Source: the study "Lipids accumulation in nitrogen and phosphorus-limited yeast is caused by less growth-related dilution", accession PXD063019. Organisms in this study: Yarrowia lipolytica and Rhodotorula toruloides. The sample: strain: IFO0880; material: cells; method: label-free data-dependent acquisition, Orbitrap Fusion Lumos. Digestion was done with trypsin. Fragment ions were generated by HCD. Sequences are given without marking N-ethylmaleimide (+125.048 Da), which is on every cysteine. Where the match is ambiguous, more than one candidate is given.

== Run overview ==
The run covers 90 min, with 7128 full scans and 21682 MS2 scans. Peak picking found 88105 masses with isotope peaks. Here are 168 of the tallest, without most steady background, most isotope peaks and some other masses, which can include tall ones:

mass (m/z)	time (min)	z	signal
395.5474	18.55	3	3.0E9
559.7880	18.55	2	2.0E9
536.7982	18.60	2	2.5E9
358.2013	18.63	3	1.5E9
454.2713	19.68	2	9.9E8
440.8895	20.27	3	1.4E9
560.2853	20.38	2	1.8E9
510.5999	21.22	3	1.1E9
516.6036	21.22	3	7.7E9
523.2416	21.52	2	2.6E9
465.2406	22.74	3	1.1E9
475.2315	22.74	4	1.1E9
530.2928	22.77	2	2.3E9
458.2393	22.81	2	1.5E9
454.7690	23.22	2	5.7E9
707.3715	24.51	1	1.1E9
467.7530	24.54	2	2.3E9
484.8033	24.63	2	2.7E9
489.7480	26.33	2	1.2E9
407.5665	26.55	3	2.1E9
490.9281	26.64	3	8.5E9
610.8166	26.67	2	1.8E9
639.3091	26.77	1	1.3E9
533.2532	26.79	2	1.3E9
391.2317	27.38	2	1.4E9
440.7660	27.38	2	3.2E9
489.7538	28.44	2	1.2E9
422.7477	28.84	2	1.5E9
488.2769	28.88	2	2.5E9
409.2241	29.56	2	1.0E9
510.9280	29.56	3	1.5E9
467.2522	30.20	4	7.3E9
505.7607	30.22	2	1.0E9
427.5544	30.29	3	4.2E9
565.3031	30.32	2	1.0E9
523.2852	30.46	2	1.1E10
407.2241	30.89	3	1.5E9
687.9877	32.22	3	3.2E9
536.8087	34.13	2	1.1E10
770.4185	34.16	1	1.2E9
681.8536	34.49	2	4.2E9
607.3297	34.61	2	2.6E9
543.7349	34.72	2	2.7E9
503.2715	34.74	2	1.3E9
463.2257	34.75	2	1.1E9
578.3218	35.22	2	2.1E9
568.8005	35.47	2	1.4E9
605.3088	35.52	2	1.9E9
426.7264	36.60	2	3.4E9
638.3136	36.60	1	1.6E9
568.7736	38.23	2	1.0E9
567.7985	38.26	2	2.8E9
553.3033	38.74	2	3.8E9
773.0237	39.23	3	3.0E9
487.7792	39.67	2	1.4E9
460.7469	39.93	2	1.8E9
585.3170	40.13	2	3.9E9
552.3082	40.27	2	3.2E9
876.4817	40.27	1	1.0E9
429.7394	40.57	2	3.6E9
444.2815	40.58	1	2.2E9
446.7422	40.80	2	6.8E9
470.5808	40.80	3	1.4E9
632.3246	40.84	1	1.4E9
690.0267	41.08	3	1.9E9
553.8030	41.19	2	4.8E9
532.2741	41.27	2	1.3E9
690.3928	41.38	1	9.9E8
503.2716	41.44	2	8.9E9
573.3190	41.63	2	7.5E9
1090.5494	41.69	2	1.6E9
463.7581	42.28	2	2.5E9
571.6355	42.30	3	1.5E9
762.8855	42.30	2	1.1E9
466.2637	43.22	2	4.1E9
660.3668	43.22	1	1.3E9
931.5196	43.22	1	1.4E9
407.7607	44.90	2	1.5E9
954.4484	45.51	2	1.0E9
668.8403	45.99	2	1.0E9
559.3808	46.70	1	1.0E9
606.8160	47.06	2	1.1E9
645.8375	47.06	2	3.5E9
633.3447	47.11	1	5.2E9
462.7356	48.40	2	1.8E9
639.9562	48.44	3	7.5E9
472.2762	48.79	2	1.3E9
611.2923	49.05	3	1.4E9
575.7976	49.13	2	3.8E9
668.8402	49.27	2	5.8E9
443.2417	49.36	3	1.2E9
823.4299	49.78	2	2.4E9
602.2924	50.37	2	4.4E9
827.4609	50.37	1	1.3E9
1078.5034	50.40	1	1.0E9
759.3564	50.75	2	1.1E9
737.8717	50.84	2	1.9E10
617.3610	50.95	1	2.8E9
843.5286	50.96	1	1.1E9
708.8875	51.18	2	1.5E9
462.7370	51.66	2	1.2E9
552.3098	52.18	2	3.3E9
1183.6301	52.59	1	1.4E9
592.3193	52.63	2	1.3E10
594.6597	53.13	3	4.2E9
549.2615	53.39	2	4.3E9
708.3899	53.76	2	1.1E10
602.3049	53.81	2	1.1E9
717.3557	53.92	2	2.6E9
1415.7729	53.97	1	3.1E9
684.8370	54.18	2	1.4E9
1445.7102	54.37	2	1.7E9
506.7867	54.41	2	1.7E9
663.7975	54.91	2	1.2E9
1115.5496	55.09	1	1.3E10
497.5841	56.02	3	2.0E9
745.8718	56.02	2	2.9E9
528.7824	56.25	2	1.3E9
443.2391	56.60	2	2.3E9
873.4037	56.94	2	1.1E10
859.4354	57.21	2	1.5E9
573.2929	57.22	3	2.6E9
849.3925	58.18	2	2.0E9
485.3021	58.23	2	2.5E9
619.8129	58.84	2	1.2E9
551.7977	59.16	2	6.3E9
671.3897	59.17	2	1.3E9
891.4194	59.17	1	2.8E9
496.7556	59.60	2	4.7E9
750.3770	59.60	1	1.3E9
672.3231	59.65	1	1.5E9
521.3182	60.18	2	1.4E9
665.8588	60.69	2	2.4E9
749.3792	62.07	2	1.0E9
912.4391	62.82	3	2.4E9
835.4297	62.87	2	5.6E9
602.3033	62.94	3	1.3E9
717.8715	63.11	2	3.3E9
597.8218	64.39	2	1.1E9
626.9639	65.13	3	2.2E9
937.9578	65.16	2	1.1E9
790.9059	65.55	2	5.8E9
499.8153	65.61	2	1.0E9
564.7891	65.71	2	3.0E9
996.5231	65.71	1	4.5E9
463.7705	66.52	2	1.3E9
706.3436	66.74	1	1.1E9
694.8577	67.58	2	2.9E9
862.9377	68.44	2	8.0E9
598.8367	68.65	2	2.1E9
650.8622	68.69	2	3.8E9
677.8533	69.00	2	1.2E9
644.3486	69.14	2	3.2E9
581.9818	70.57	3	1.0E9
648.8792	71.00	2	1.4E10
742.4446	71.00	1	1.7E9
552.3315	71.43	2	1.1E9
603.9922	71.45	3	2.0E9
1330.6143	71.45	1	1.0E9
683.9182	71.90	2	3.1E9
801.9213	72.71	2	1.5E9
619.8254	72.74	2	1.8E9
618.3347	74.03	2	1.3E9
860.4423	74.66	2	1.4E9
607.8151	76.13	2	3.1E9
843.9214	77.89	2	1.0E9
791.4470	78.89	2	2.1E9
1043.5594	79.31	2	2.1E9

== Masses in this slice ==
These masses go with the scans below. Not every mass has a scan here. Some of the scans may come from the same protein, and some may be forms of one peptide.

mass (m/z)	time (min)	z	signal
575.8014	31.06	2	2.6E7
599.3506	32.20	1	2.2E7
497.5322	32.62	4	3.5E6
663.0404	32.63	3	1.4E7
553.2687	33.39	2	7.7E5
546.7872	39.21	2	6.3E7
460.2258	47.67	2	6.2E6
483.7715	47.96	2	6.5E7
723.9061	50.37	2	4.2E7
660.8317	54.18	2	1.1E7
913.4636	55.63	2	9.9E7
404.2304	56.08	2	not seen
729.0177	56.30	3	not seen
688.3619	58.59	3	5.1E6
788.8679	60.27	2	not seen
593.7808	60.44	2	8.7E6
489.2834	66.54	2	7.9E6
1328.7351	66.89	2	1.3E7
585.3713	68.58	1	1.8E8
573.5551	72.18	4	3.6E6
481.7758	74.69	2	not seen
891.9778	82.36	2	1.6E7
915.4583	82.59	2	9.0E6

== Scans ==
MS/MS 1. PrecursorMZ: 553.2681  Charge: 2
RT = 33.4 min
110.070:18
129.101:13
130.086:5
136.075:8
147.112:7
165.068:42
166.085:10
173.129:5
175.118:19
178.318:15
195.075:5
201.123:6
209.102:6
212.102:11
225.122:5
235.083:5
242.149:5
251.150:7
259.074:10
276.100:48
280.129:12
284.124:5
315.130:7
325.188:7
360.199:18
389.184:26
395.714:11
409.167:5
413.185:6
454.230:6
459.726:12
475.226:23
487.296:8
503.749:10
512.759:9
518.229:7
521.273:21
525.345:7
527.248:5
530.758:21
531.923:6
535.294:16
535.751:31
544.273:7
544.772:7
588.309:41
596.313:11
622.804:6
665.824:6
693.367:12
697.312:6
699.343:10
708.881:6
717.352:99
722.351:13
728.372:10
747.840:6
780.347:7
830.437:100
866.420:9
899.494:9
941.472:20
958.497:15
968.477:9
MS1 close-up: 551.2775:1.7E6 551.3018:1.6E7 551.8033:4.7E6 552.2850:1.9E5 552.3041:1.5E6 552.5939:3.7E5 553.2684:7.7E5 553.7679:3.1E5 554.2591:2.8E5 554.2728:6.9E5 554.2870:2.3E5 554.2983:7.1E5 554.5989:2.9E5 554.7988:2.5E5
What each peak is:
175.12	y1
360.20	y3
475.23	y4
588.31	y5
717.35	y6
830.44	y7
958.50	y8
276.10	b2
389.18	b3
518.23	b4
699.34	y6-H2O
941.47	y8-NH3
212.10	b2-CH4SO
259.07	b2-NH3
325.19	b3-CH4SO
454.23	b4-CH4SO
521.27	prec-CH4SO++
242.15	QL internal
Sequence: M[Oxidation]QLELDNAR, probability 99%
From: TBP-associated factor 12 (FGENESH: predicted gene_11.317, A0A0K3CNB7)

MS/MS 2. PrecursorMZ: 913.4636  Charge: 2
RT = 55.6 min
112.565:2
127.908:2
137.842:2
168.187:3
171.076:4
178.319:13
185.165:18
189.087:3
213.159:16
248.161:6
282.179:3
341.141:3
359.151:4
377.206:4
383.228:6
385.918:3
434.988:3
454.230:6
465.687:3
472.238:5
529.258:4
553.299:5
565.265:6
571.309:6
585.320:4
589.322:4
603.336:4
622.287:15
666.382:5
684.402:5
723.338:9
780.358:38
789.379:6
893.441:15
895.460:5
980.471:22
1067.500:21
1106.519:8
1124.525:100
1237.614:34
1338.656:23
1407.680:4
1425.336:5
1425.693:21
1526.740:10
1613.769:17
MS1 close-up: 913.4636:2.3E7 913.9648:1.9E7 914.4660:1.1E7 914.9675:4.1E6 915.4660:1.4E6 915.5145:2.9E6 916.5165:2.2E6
What each peak is:
248.16	y2
377.21	y3
565.27	y5
622.29	y6
723.34	y7
780.36	y8
893.44	y9
980.47	y10
1067.50	y11
1124.53	y12
1237.61	y13
1338.66	y14
1425.69	y15
1526.74	y16
1613.77	y17
213.16	b2
589.32	b6
1106.52	y12-H2O
1407.68	y15-H2O
282.18	b3-H2O
383.23	b4-H2O
571.31	b6-H2O
185.17	a2
171.08	ST-H2O internal
189.09	ST internal
Sequence: LVSTSTLGSSLGTGGMETK, probability 99%
From: Aspartate/glutamate/uridylate kinase (FGENESH: predicted gene_7.81, A0A0K3CH36)

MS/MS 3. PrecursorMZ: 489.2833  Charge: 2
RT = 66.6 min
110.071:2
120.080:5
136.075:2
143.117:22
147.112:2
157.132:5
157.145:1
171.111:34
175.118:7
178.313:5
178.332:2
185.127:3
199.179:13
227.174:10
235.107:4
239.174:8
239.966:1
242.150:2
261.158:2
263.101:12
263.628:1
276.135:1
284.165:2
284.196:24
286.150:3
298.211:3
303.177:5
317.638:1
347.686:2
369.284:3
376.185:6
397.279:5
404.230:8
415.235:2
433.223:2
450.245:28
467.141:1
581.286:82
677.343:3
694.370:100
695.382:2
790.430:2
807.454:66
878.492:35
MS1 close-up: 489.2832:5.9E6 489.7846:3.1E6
What each peak is:
175.12	y1
303.18	y2
450.25	y3
581.29	y4
694.37	y5
347.69	y5++
807.45	y6
404.23	y6++
878.49	y7
171.11	b2
284.20	b3
397.28	b4
286.15	y2-NH3
433.22	y3-NH3
677.34	y5-NH3
790.43	y6-NH3
143.12	a2
369.28	a4
157.13	AI-CO internal
185.13	AI internal
199.18	IL-CO internal
227.17	IL internal
276.14	FQ internal
298.21	AIL internal
120.08	Imm-F
Sequence: VAILMFQR, probability 99%
From: rRNA adenine N(6)-methyltransferase (AAT19DRAFT_10596, A0A2S9ZZ63)

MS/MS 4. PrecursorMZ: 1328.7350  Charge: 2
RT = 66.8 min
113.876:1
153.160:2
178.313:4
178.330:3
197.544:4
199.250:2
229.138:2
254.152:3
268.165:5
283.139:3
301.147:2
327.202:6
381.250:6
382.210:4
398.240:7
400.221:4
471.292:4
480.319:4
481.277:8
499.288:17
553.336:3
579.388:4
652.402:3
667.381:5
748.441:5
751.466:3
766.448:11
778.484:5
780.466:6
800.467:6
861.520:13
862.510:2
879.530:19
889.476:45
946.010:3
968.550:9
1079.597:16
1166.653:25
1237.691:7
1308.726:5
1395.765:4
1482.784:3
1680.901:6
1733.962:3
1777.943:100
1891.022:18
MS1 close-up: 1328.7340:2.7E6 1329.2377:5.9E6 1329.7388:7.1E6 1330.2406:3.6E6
What each peak is:
800.47	y8
968.55	y10
1166.65	y12
1237.69	y13
1308.73	y14
1395.77	y15
1482.78	y16
1680.90	y18
1777.94	y19
889.48	y19++
1891.02	y20
946.01	y20++
1079.60	y23++
327.20	b3
398.24	b4
499.29	b5
667.38	b7
766.45	b8
879.53	b9
481.28	b5-H2O
748.44	b8-H2O
861.52	b9-H2O
862.51	b9-NH3
471.29	a5
268.17	PAV internal
381.25	PAVL internal
400.22	VQAT internal
Sequence: VVQATPAVLPPTSSAAPTPAPAATTLAR, probability 99%
From: CLASP N-terminal domain-containing protein (FGENESH: predicted gene_1.386, A0A0K3C7R7)

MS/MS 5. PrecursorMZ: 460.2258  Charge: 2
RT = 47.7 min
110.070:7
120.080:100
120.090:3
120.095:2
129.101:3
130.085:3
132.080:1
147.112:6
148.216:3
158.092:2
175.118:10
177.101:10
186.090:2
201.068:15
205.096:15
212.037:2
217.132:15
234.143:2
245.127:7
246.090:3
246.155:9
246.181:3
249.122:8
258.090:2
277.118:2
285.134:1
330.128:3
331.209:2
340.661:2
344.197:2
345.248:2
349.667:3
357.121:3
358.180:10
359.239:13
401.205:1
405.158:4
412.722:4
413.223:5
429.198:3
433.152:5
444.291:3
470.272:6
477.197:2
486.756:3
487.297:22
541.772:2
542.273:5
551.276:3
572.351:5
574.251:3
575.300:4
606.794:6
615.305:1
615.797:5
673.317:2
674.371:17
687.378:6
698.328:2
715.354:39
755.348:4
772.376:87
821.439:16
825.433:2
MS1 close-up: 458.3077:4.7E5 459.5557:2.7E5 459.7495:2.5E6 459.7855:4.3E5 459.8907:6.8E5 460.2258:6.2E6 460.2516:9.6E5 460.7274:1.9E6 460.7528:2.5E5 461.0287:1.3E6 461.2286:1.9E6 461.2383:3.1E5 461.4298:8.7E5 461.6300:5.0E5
What each peak is:
175.12	y1
246.16	y2
359.24	y3
487.30	y4
715.35	y5
358.18	y5++
772.38	y6
205.10	b2
433.15	b3
158.09	y1-NH3
470.27	y4-NH3
698.33	y5-NH3
349.67	y5-NH3++
755.35	y6-NH3
177.10	a2
405.16	a3
357.12	CQ internal
120.08	Imm-F
Sequence: FGCQLAR, probability 99%
From: TBP-associated factor 12 (FGENESH: predicted gene_11.317, A0A0K3CNB7)

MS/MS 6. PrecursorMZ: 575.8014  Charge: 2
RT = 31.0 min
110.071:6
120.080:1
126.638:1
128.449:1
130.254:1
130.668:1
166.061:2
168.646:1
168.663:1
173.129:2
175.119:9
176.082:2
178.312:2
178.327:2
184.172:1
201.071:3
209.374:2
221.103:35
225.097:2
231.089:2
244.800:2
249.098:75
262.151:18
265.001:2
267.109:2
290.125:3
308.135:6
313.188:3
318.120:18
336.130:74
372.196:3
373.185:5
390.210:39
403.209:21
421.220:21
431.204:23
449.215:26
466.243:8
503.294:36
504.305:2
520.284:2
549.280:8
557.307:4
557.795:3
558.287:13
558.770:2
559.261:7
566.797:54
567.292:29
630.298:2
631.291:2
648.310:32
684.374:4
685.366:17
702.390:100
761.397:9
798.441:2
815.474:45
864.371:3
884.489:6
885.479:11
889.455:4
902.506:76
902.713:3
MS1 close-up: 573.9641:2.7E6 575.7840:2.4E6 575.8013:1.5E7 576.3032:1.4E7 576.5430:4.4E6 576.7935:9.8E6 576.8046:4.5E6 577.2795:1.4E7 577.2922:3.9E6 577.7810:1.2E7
What each peak is:
175.12	y1
262.15	y2
390.21	y3
503.29	y4
702.39	y6
815.47	y7
902.51	y8
520.28	y9++
249.10	b2
336.13	b3
449.22	b4
648.31	b6
761.40	b7
889.46	b8
372.20	y3-H2O
373.19	y3-NH3
557.31	y5-NH3
684.37	y6-H2O
685.37	y6-NH3
798.44	y7-NH3
884.49	y8-H2O
885.48	y8-NH3
231.09	b2-H2O
318.12	b3-H2O
431.20	b4-H2O
559.26	b5-H2O
630.30	b6-H2O
221.10	a2
308.14	a3
421.22	a4
566.80	prec-H2O++
567.29	prec-NH3++
225.10	HS internal
313.19	LQA internal
466.24	HSLQ internal
110.07	Imm-H
Sequence: [Gln->pyro-Glu]-QHSLQAIQSR, probability 99%
From: BY PROTMAP: gi|472588286|gb|EMS25758.1| nucleoporin Pom152 [Rhodosporidium toruloides NP11] gi|647396073|emb|CDR38095.1| RHTO0S03e03422g1_1 [Rhodosporidium toruloides] (FGENESH: predicted gene_8.175, A0A0K3CFG7)

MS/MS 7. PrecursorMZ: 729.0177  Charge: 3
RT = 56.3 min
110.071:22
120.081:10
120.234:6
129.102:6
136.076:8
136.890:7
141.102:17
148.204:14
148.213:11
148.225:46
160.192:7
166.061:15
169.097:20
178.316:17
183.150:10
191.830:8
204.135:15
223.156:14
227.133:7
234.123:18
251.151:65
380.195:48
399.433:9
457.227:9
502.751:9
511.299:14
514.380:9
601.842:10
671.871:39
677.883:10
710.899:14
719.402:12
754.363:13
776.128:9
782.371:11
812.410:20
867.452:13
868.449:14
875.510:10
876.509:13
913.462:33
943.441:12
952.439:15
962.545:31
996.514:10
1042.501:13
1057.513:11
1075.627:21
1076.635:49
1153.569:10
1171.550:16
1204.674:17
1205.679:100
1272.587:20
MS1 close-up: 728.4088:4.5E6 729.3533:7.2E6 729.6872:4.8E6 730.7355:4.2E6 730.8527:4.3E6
What each peak is:
204.14	y2
511.30	y5
812.41	y7
457.23	y8++
1042.50	y9
1171.55	y10
952.44	y18++
1057.51	y20++
169.10	b2
913.46	b10
1272.59	b13
129.10	y1-H2O
943.44	y18-H2O++
782.37	b9-H2O
996.51	b11-H2O
141.10	a2
110.07	Imm-H
Sequence: APISTAGDSLTEETWDAHVGK, probability 99%
From: BY PROTMAP: gi|342321065|gb|EGU13003.1| Proteophosphoglycan ppg4 [Rhodotorula glutinis ATCC 204091] (FGENESH: predicted gene_5.587, A0A0K3CJ11)

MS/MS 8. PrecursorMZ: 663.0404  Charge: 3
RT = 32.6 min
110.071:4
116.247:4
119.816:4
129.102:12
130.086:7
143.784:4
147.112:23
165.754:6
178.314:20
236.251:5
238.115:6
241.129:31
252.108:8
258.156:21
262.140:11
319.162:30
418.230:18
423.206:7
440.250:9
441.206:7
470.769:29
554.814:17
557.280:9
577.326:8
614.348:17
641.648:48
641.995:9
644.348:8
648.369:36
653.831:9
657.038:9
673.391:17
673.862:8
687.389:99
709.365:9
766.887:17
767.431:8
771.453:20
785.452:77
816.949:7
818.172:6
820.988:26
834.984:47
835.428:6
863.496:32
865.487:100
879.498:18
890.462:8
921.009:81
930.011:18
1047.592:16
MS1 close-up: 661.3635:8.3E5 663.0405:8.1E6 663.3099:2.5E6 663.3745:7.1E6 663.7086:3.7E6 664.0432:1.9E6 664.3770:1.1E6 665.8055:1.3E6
What each peak is:
147.11	y1
262.14	y2
319.16	y3
418.23	y4
614.35	y6
879.50	y9
440.25	y9++
1047.59	y11
767.43	y16++
816.95	y17++
865.49	y18++
577.33	y18+++
258.16	b2
470.77	b9++
554.81	b11++
687.39	b14++
785.45	b16++
834.98	b17++
863.50	b18++
921.01	b19++
129.10	y1-H2O
130.09	y1-NH3
241.13	b2-NH3
657.04	prec-H2O+++
Sequence: TRPVGTTARPAPPAPVVGDK, probability 99%
From: CLASP N-terminal domain-containing protein (FGENESH: predicted gene_1.386, A0A0K3C7R7)

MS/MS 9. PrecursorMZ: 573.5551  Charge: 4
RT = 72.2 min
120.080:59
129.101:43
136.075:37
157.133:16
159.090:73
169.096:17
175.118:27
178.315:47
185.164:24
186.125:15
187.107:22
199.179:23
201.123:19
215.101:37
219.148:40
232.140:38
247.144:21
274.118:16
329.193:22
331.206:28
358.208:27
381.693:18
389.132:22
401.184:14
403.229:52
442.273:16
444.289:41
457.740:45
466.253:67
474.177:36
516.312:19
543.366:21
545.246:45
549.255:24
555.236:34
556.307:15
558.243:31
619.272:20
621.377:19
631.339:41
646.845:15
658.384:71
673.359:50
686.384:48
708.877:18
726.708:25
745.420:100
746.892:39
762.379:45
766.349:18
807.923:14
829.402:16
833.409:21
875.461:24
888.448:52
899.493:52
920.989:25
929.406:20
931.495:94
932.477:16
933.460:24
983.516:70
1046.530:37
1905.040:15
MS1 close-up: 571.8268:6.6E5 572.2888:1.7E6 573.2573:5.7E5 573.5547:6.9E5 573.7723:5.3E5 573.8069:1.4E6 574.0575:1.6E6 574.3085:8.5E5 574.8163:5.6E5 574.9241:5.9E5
What each peak is:
175.12	y1
403.23	y3
516.31	y4
631.34	y5
983.52	y9
556.31	y10++
673.36	y12++
708.88	y13++
920.99	y17++
726.71	y20+++
762.38	b7
381.69	b7++
875.46	b8
746.89	b14++
888.45	b17++
157.13	a2
120.08	Imm-F
Sequence: LAEHPVDLASFKPSPADLLDR, probability 99%
From: Helicase C-terminal domain-containing protein (AAT19DRAFT_11718, A0A2S9ZWD9)

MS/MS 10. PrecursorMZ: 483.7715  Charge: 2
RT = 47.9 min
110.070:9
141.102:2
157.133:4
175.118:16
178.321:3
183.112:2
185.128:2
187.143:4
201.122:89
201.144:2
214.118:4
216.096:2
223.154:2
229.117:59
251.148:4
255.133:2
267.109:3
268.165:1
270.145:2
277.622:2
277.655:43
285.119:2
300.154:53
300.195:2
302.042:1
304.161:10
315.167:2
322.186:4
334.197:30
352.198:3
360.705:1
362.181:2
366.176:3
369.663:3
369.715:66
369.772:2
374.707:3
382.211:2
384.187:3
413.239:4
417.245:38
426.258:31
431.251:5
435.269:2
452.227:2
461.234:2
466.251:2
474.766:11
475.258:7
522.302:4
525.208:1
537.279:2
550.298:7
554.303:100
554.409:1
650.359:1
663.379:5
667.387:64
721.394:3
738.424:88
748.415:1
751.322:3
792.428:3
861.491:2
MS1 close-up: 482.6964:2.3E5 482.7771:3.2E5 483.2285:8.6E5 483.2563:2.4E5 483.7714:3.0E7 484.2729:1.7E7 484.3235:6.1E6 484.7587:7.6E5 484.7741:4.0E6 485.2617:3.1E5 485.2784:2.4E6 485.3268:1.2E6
What each peak is:
175.12	y1
304.16	y2
417.25	y3
554.30	y4
277.66	y4++
667.39	y5
334.20	y5++
738.42	y6
369.72	y6++
426.26	y7++
229.12	b2
300.15	b3
413.24	b4
550.30	b5
663.38	b6
792.43	b7
537.28	y4-NH3
650.36	y5-NH3
721.39	y6-NH3
201.12	a2
522.30	a5
474.77	prec-H2O++
475.26	prec-NH3++
157.13	LA-CO internal
185.13	LA internal
223.15	LH-CO internal
251.15	LH internal
322.19	ALH internal
435.27	LALH internal
110.07	Imm-H
Sequence: DLALHLER, probability 99%
From: TBP-associated factor 12 (FGENESH: predicted gene_11.317, A0A0K3CNB7)

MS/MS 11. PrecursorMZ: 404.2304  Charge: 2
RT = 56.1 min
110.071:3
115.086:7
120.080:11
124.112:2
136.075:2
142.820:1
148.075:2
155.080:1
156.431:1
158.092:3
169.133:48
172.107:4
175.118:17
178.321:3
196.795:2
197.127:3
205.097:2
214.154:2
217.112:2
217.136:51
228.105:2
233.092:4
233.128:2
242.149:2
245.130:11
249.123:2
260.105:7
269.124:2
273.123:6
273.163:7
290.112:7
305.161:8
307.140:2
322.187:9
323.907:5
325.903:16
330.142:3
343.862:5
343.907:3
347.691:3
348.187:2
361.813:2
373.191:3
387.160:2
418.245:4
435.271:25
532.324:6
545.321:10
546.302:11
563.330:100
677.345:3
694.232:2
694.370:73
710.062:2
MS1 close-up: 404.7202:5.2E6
What each peak is:
175.12	y1
322.19	y2
435.27	y3
563.33	y5
694.37	y6
347.69	y6++
245.13	b2
373.19	b4
158.09	y1-NH3
305.16	y2-NH3
418.25	y3-NH3
546.30	y5-NH3
677.35	y6-NH3
217.14	a2
242.15	AGI internal
260.11	MAG internal
120.08	Imm-F
Sequence: LMAGIFR, probability 98%
From: DNA-directed RNA polymerase subunit beta (B0I71DRAFT_134594, A0A371C1P6, Yarrowia lipolytica)

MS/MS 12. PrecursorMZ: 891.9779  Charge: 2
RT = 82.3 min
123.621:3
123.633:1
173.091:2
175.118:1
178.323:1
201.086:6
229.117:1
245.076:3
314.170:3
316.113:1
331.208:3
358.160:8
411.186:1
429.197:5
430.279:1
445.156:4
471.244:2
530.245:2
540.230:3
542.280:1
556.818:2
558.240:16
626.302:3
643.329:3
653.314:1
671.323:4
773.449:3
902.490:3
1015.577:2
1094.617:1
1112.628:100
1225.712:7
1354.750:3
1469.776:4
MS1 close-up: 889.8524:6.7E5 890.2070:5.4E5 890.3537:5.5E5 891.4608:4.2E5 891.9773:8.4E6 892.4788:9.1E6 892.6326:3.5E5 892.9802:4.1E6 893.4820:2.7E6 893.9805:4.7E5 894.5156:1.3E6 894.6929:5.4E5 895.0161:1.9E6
What each peak is:
175.12	y1
331.21	y3
430.28	y4
773.45	y7
902.49	y8
1015.58	y9
1112.63	y10
556.82	y10++
1225.71	y11
1354.75	y12
1469.78	y13
201.09	b2
314.17	b3
429.20	b4
558.24	b5
671.32	b6
1094.62	y10-H2O
411.19	b4-H2O
540.23	b5-H2O
653.31	b6-H2O
173.09	a2
530.25	a5
643.33	a6
229.12	ID internal
245.08	DE internal
358.16	EID internal
471.24	IDEI internal
Sequence: AEIDEIPIETELVGVR, probability 99%
From: Helicase C-terminal domain-containing protein (AAT19DRAFT_11718, A0A2S9ZWD9)

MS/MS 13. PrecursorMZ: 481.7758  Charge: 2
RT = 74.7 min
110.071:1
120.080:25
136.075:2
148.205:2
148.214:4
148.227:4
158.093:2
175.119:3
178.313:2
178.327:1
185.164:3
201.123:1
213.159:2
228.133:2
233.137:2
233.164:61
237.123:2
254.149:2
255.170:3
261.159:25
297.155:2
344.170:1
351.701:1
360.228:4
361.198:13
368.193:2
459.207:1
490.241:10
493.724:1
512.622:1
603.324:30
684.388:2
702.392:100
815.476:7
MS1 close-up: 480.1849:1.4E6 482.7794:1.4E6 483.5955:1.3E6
What each peak is:
175.12	y1
361.20	y2
490.24	y3
603.32	y4
702.39	y5
351.70	y5++
815.48	y6
261.16	b2
360.23	b3
158.09	y1-NH3
344.17	y2-NH3
684.39	y5-H2O
233.16	a2
185.16	IV-CO internal
213.16	IV internal
120.08	Imm-F
Sequence: FIVLEWR, probability 99%
From: CLASP N-terminal domain-containing protein (FGENESH: predicted gene_1.386, A0A0K3C7R7)

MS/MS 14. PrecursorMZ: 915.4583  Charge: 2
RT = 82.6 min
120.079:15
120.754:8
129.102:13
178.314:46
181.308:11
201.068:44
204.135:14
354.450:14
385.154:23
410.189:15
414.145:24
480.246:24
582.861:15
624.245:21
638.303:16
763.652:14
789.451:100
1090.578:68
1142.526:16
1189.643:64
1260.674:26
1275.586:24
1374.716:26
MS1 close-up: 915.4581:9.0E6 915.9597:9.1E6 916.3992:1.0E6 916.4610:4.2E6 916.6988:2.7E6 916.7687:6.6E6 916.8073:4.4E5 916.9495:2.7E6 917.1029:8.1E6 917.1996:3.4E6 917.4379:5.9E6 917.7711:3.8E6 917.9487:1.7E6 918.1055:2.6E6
What each peak is:
204.14	y2
480.25	y4
789.45	y7
1090.58	y10
1189.64	y11
1260.67	y12
1374.72	y13
385.15	b3
624.25	b6-NH3
129.10	a2
414.15	CAN internal
120.08	Imm-F
Sequence: GVCANAVDSVPVLFEGK, probability 99%
From: BY PROTMAP: gi|472588286|gb|EMS25758.1| nucleoporin Pom152 [Rhodosporidium toruloides NP11] gi|647396073|emb|CDR38095.1| RHTO0S03e03422g1_1 [Rhodosporidium toruloides] (FGENESH: predicted gene_8.175, A0A0K3CFG7)

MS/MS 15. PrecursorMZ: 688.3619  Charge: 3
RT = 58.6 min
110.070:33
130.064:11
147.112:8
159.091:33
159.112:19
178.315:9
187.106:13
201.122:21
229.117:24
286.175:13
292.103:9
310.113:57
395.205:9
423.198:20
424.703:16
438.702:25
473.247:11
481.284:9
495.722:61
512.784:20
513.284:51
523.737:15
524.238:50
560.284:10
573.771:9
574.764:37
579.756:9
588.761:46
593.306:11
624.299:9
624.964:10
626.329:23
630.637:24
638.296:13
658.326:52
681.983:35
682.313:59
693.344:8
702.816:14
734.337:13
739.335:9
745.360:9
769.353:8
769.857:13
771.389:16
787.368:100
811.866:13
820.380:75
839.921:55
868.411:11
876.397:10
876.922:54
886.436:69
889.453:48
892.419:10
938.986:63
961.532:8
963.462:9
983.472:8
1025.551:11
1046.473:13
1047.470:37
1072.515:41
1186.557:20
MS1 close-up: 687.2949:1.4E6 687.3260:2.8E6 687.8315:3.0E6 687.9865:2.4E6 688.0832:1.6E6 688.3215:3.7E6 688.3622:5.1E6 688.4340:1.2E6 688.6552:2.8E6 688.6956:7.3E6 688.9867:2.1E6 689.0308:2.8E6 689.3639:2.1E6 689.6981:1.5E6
What each peak is:
147.11	y1
745.36	y6
892.42	y7
963.46	y8
693.34	y12++
771.39	y13++
839.92	y14++
889.45	y15++
593.31	y15+++
938.99	y16++
626.33	y16+++
187.11	b2
286.18	b3
201.12	y2-NH3
159.11	a2
110.07	Imm-H
Sequence: SVVVHRPPEVAFIGECAK, probability 99%
From: BY PROTMAP: gi|472588286|gb|EMS25758.1| nucleoporin Pom152 [Rhodosporidium toruloides NP11] gi|647396073|emb|CDR38095.1| RHTO0S03e03422g1_1 [Rhodosporidium toruloides] (FGENESH: predicted gene_8.175, A0A0K3CFG7)

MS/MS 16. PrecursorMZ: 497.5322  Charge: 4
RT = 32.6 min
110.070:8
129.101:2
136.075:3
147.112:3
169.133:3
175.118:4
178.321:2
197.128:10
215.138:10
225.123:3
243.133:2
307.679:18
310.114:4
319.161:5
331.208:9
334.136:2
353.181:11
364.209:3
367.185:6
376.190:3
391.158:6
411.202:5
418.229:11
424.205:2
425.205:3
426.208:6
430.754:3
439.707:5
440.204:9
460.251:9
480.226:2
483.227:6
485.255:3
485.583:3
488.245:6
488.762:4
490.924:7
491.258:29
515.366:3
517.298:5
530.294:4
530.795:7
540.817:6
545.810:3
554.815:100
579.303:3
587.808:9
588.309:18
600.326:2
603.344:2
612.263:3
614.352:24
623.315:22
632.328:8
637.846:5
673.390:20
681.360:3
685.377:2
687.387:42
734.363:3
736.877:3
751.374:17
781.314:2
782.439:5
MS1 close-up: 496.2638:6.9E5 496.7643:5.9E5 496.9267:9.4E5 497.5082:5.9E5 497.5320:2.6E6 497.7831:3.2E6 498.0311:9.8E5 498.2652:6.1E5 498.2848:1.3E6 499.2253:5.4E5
Same neutral mass as scan 8, in a different charge state and at about the same time. Shared peaks include scan 8's b11++, b14++, y1, y3, y4 and y6.
What each peak is:
147.11	y1
319.16	y3
418.23	y4
517.30	y5
614.35	y6
307.68	y6++
782.44	y8
554.82	b11++
603.34	b12++
687.39	b14++
129.10	y1-H2O
545.81	b11-H2O++
Sequence: TRPVGTTARPAPPAPVVGDK, probability 90%
From: CLASP N-terminal domain-containing protein (FGENESH: predicted gene_1.386, A0A0K3C7R7)

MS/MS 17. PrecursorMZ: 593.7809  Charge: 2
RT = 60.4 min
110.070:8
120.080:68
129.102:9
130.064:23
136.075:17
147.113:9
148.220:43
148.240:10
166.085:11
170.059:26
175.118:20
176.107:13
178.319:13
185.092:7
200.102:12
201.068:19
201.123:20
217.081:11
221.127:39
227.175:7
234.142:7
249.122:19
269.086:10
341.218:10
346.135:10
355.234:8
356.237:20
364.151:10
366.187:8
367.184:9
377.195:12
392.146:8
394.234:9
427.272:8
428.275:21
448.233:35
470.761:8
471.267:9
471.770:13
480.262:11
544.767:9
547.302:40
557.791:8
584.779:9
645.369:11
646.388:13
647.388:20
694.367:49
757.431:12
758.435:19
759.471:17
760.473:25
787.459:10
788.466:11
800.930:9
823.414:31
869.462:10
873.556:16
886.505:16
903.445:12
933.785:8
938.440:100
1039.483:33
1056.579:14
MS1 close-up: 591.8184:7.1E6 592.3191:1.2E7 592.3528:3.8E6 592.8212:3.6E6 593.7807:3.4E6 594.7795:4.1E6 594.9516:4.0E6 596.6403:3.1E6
What each peak is:
175.12	y1
377.20	y3
448.23	y4
547.30	y5
694.37	y6
823.41	y7
938.44	y8
1039.48	y9
249.12	b2
364.15	b3
346.14	b3-H2O
221.13	a2
584.78	prec-H2O++
217.08	TD internal
392.15	DEF internal
120.08	Imm-F
Sequence: FTDEFVAAMR, probability 99%
From: CLASP N-terminal domain-containing protein (FGENESH: predicted gene_1.386, A0A0K3C7R7)

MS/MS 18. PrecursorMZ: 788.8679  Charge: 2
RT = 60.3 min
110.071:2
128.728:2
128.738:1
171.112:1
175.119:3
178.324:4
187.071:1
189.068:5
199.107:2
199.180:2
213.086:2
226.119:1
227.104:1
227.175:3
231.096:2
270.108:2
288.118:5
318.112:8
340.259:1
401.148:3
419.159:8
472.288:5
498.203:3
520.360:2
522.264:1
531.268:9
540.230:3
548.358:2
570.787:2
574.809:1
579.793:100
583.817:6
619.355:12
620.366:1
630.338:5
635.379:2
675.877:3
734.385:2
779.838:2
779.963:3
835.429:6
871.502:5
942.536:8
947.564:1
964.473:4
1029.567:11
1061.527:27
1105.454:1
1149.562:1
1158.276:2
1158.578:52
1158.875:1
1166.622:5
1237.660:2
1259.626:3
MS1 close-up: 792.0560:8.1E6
What each peak is:
175.12	y1
472.29	y4
619.36	y5
734.39	y6
835.43	y7
964.47	y8
1061.53	y9
531.27	y9++
1158.58	y10
579.79	y10++
1259.63	y11
189.07	b2
318.11	b3
419.16	b4
1105.45	b10
522.26	y9-H2O++
570.79	y10-H2O++
401.15	b4-H2O
498.20	b5-H2O
171.11	TP-CO internal
187.07	GE internal
199.11	TP internal
213.09	ET-H2O internal
227.10	PE internal
231.10	ET internal
270.11	GET-H2O internal
288.12	GET internal
540.23	PPETD internal
Sequence: MGETPPETDFPSLR, probability 99%
From: Isopenicillin N synthase-like Fe(2+) 2OG dioxygenase domain-containing protein (AAT19DRAFT_15795, A0A2T0A4U5)

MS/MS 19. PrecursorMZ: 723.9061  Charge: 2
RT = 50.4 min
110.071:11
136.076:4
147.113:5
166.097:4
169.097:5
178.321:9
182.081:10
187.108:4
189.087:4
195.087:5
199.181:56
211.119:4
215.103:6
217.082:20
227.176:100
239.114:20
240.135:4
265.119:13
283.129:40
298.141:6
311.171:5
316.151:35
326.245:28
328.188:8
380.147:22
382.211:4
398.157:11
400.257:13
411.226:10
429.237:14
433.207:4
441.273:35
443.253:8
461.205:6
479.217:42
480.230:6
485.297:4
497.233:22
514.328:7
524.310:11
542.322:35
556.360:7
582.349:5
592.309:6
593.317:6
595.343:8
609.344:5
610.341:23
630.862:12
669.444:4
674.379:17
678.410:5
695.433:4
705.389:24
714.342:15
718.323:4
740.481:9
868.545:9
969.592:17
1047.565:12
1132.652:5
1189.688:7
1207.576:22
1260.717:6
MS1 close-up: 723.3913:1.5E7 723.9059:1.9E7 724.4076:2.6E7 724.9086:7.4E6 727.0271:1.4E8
What each peak is:
147.11	y1
1132.65	y10
1189.69	y11
595.34	y11++
443.25	b4
542.32	b5
705.39	b6
240.14	b2-H2O
298.14	b3-NH3
524.31	b5-H2O
593.32	b11-H2O++
136.08	Imm-Y
Sequence: KEGKVYQGNAKPK, probability 40%
From: SCP2 sterol-binding domain containing protein (Rt10032_c06g2874, A0A511KER3), if the peptide is right

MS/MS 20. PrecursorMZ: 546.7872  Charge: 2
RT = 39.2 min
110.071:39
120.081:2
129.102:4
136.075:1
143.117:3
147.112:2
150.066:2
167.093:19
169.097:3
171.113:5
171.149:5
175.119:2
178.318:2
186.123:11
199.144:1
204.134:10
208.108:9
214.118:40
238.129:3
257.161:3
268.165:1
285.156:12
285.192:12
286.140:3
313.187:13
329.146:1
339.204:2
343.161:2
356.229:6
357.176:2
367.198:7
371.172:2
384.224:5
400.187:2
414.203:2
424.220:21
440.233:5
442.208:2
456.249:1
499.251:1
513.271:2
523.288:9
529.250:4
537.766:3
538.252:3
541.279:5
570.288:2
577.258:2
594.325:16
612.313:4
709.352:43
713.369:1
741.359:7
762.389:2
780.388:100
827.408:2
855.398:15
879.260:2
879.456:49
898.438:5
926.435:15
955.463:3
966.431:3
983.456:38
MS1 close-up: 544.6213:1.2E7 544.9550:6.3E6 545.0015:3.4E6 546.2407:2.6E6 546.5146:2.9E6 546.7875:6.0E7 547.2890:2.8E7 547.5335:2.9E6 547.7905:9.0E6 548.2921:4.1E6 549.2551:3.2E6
What each peak is:
147.11	y1
204.13	y2
367.20	y3
424.22	y4
523.29	y5
594.33	y6
709.35	y7
780.39	y8
879.46	y9
440.23	y9++
214.12	b3
313.19	b4
384.22	b5
499.25	b6
570.29	b7
129.10	y1-H2O
186.12	a3
285.19	a4
356.23	a5
143.12	VA-CO internal
171.11	VA internal
171.15	VV-CO internal
199.14	VV internal
286.14	VAD internal
343.16	DAVG internal
357.18	VADA internal
136.08	Imm-Y
Sequence: GGVVADAVGYGK, probability 99%
From: Helicase C-terminal domain-containing protein (AAT19DRAFT_11718, A0A2S9ZWD9)

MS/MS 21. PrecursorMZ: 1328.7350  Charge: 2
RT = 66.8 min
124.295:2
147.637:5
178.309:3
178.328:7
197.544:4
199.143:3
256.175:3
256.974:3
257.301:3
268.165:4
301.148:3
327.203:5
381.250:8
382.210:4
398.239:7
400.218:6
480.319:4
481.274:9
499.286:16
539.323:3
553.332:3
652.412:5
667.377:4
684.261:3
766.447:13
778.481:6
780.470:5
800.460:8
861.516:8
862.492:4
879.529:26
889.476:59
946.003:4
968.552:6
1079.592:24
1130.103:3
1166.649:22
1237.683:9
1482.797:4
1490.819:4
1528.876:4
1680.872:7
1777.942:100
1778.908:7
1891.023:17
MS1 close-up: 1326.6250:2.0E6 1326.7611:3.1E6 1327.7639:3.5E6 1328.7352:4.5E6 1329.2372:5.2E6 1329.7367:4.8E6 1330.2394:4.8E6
Same precursor as scan 4 and at about the same time. Shared peaks include scan 4's y13, y16, y18, y19, y19++, y20, y20++ and y23++.
What each peak is:
800.46	y8
968.55	y10
1166.65	y12
1237.68	y13
1482.80	y16
1680.87	y18
1777.94	y19
889.48	y19++
1891.02	y20
946.00	y20++
1079.59	y23++
1130.10	y24++
199.14	b2
327.20	b3
398.24	b4
499.29	b5
667.38	b7
766.45	b8
879.53	b9
1490.82	b16
481.27	b5-H2O
861.52	b9-H2O
862.49	b9-NH3
268.17	PAV internal
301.15	QAT internal
381.25	PAVL internal
400.22	VQAT internal
Sequence: VVQATPAVLPPTSSAAPTPAPAATTLAR, probability 90%
From: CLASP N-terminal domain-containing protein (FGENESH: predicted gene_1.386, A0A0K3C7R7)

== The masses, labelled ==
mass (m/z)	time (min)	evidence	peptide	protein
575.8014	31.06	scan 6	[Gln->pyro-Glu]-QHSLQAIQSR	BY PROTMAP: gi|472588286|gb|EMS25758.1| nucleoporin Pom152 [Rhodosporidium toruloides NP11] gi|647396073|emb|CDR38095.1| RHTO0S03e03422g1_1 [Rhodosporidium toruloides] (A0A0K3CFG7)
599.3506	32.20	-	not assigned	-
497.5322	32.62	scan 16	TRPVGTTARPAPPAPVVGDK	CLASP N-terminal domain-containing protein (A0A0K3C7R7)
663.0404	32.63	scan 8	TRPVGTTARPAPPAPVVGDK	CLASP N-terminal domain-containing protein (A0A0K3C7R7)
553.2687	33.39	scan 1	M[Oxidation]QLELDNAR	TBP-associated factor 12 (A0A0K3CNB7)
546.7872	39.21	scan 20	GGVVADAVGYGK	Helicase C-terminal domain-containing protein (A0A2S9ZWD9)
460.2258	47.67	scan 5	FGCQLAR	TBP-associated factor 12 (A0A0K3CNB7)
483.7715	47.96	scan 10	DLALHLER	TBP-associated factor 12 (A0A0K3CNB7)
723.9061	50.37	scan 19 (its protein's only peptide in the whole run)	KEGKVYQGNAKPK (only a guess)	SCP2 sterol-binding domain containing protein (A0A511KER3), if the peptide is right (rests on one peptide)
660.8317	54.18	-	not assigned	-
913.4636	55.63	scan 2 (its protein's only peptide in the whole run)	LVSTSTLGSSLGTGGMETK	Aspartate/glutamate/uridylate kinase (A0A0K3CH36) (rests on one peptide)
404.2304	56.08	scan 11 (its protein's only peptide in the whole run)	LMAGIFR	DNA-directed RNA polymerase subunit beta (A0A371C1P6) (rests on one peptide)
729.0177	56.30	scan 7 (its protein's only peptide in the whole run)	APISTAGDSLTEETWDAHVGK	BY PROTMAP: gi|342321065|gb|EGU13003.1| Proteophosphoglycan ppg4 [Rhodotorula glutinis ATCC 204091] (A0A0K3CJ11) (rests on one peptide)
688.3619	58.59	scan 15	SVVVHRPPEVAFIGECAK	BY PROTMAP: gi|472588286|gb|EMS25758.1| nucleoporin Pom152 [Rhodosporidium toruloides NP11] gi|647396073|emb|CDR38095.1| RHTO0S03e03422g1_1 [Rhodosporidium toruloides] (A0A0K3CFG7)
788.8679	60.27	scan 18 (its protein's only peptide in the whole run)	MGETPPETDFPSLR	Isopenicillin N synthase-like Fe(2+) 2OG dioxygenase domain-containing protein (A0A2T0A4U5) (rests on one peptide)
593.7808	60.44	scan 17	FTDEFVAAMR	CLASP N-terminal domain-containing protein (A0A0K3C7R7)
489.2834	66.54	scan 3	VAILMFQR	rRNA adenine N(6)-methyltransferase (A0A2S9ZZ63)
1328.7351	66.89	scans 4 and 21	VVQATPAVLPPTSSAAPTPAPAATTLAR	CLASP N-terminal domain-containing protein (A0A0K3C7R7)
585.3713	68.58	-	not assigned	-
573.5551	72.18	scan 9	LAEHPVDLASFKPSPADLLDR	Helicase C-terminal domain-containing protein (A0A2S9ZWD9)
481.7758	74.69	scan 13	FIVLEWR	CLASP N-terminal domain-containing protein (A0A0K3C7R7)
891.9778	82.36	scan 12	AEIDEIPIETELVGVR	Helicase C-terminal domain-containing protein (A0A2S9ZWD9)
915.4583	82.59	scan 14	GVCANAVDSVPVLFEGK	BY PROTMAP: gi|472588286|gb|EMS25758.1| nucleoporin Pom152 [Rhodosporidium toruloides NP11] gi|647396073|emb|CDR38095.1| RHTO0S03e03422g1_1 [Rhodosporidium toruloides] (A0A0K3CFG7)

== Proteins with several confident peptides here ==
- Scans 1, 5 and 10: 3 peptides of TBP-associated factor 12 (FGENESH: predicted gene_11.317, A0A0K3CNB7). These scans cover residues 257-265, 598-604 and 615-622 of its 664 residues.
- Scans 4, 8, 13, 16, 17 and 21: 4 peptides of CLASP N-terminal domain-containing protein (FGENESH: predicted gene_1.386, A0A0K3C7R7). These scans cover residues 59-68, 150-156, 450-477 and 537-556 of its 1398 residues.
- Scans 6, 14 and 15: 3 peptides of BY PROTMAP: gi|472588286|gb|EMS25758.1| nucleoporin Pom152 [Rhodosporidium toruloides NP11] gi|647396073|emb|CDR38095.1| RHTO0S03e03422g1_1 [Rhodosporidium toruloides] (FGENESH: predicted gene_8.175, A0A0K3CFG7). These scans cover residues 489-506, 935-951 and 971-980 of its 1331 residues.
- Scans 9, 12 and 20: 3 peptides of Helicase C-terminal domain-containing protein (AAT19DRAFT_11718, A0A2S9ZWD9). These scans cover residues 534-554, 1153-1164 and 1496-1511 of its 2424 residues.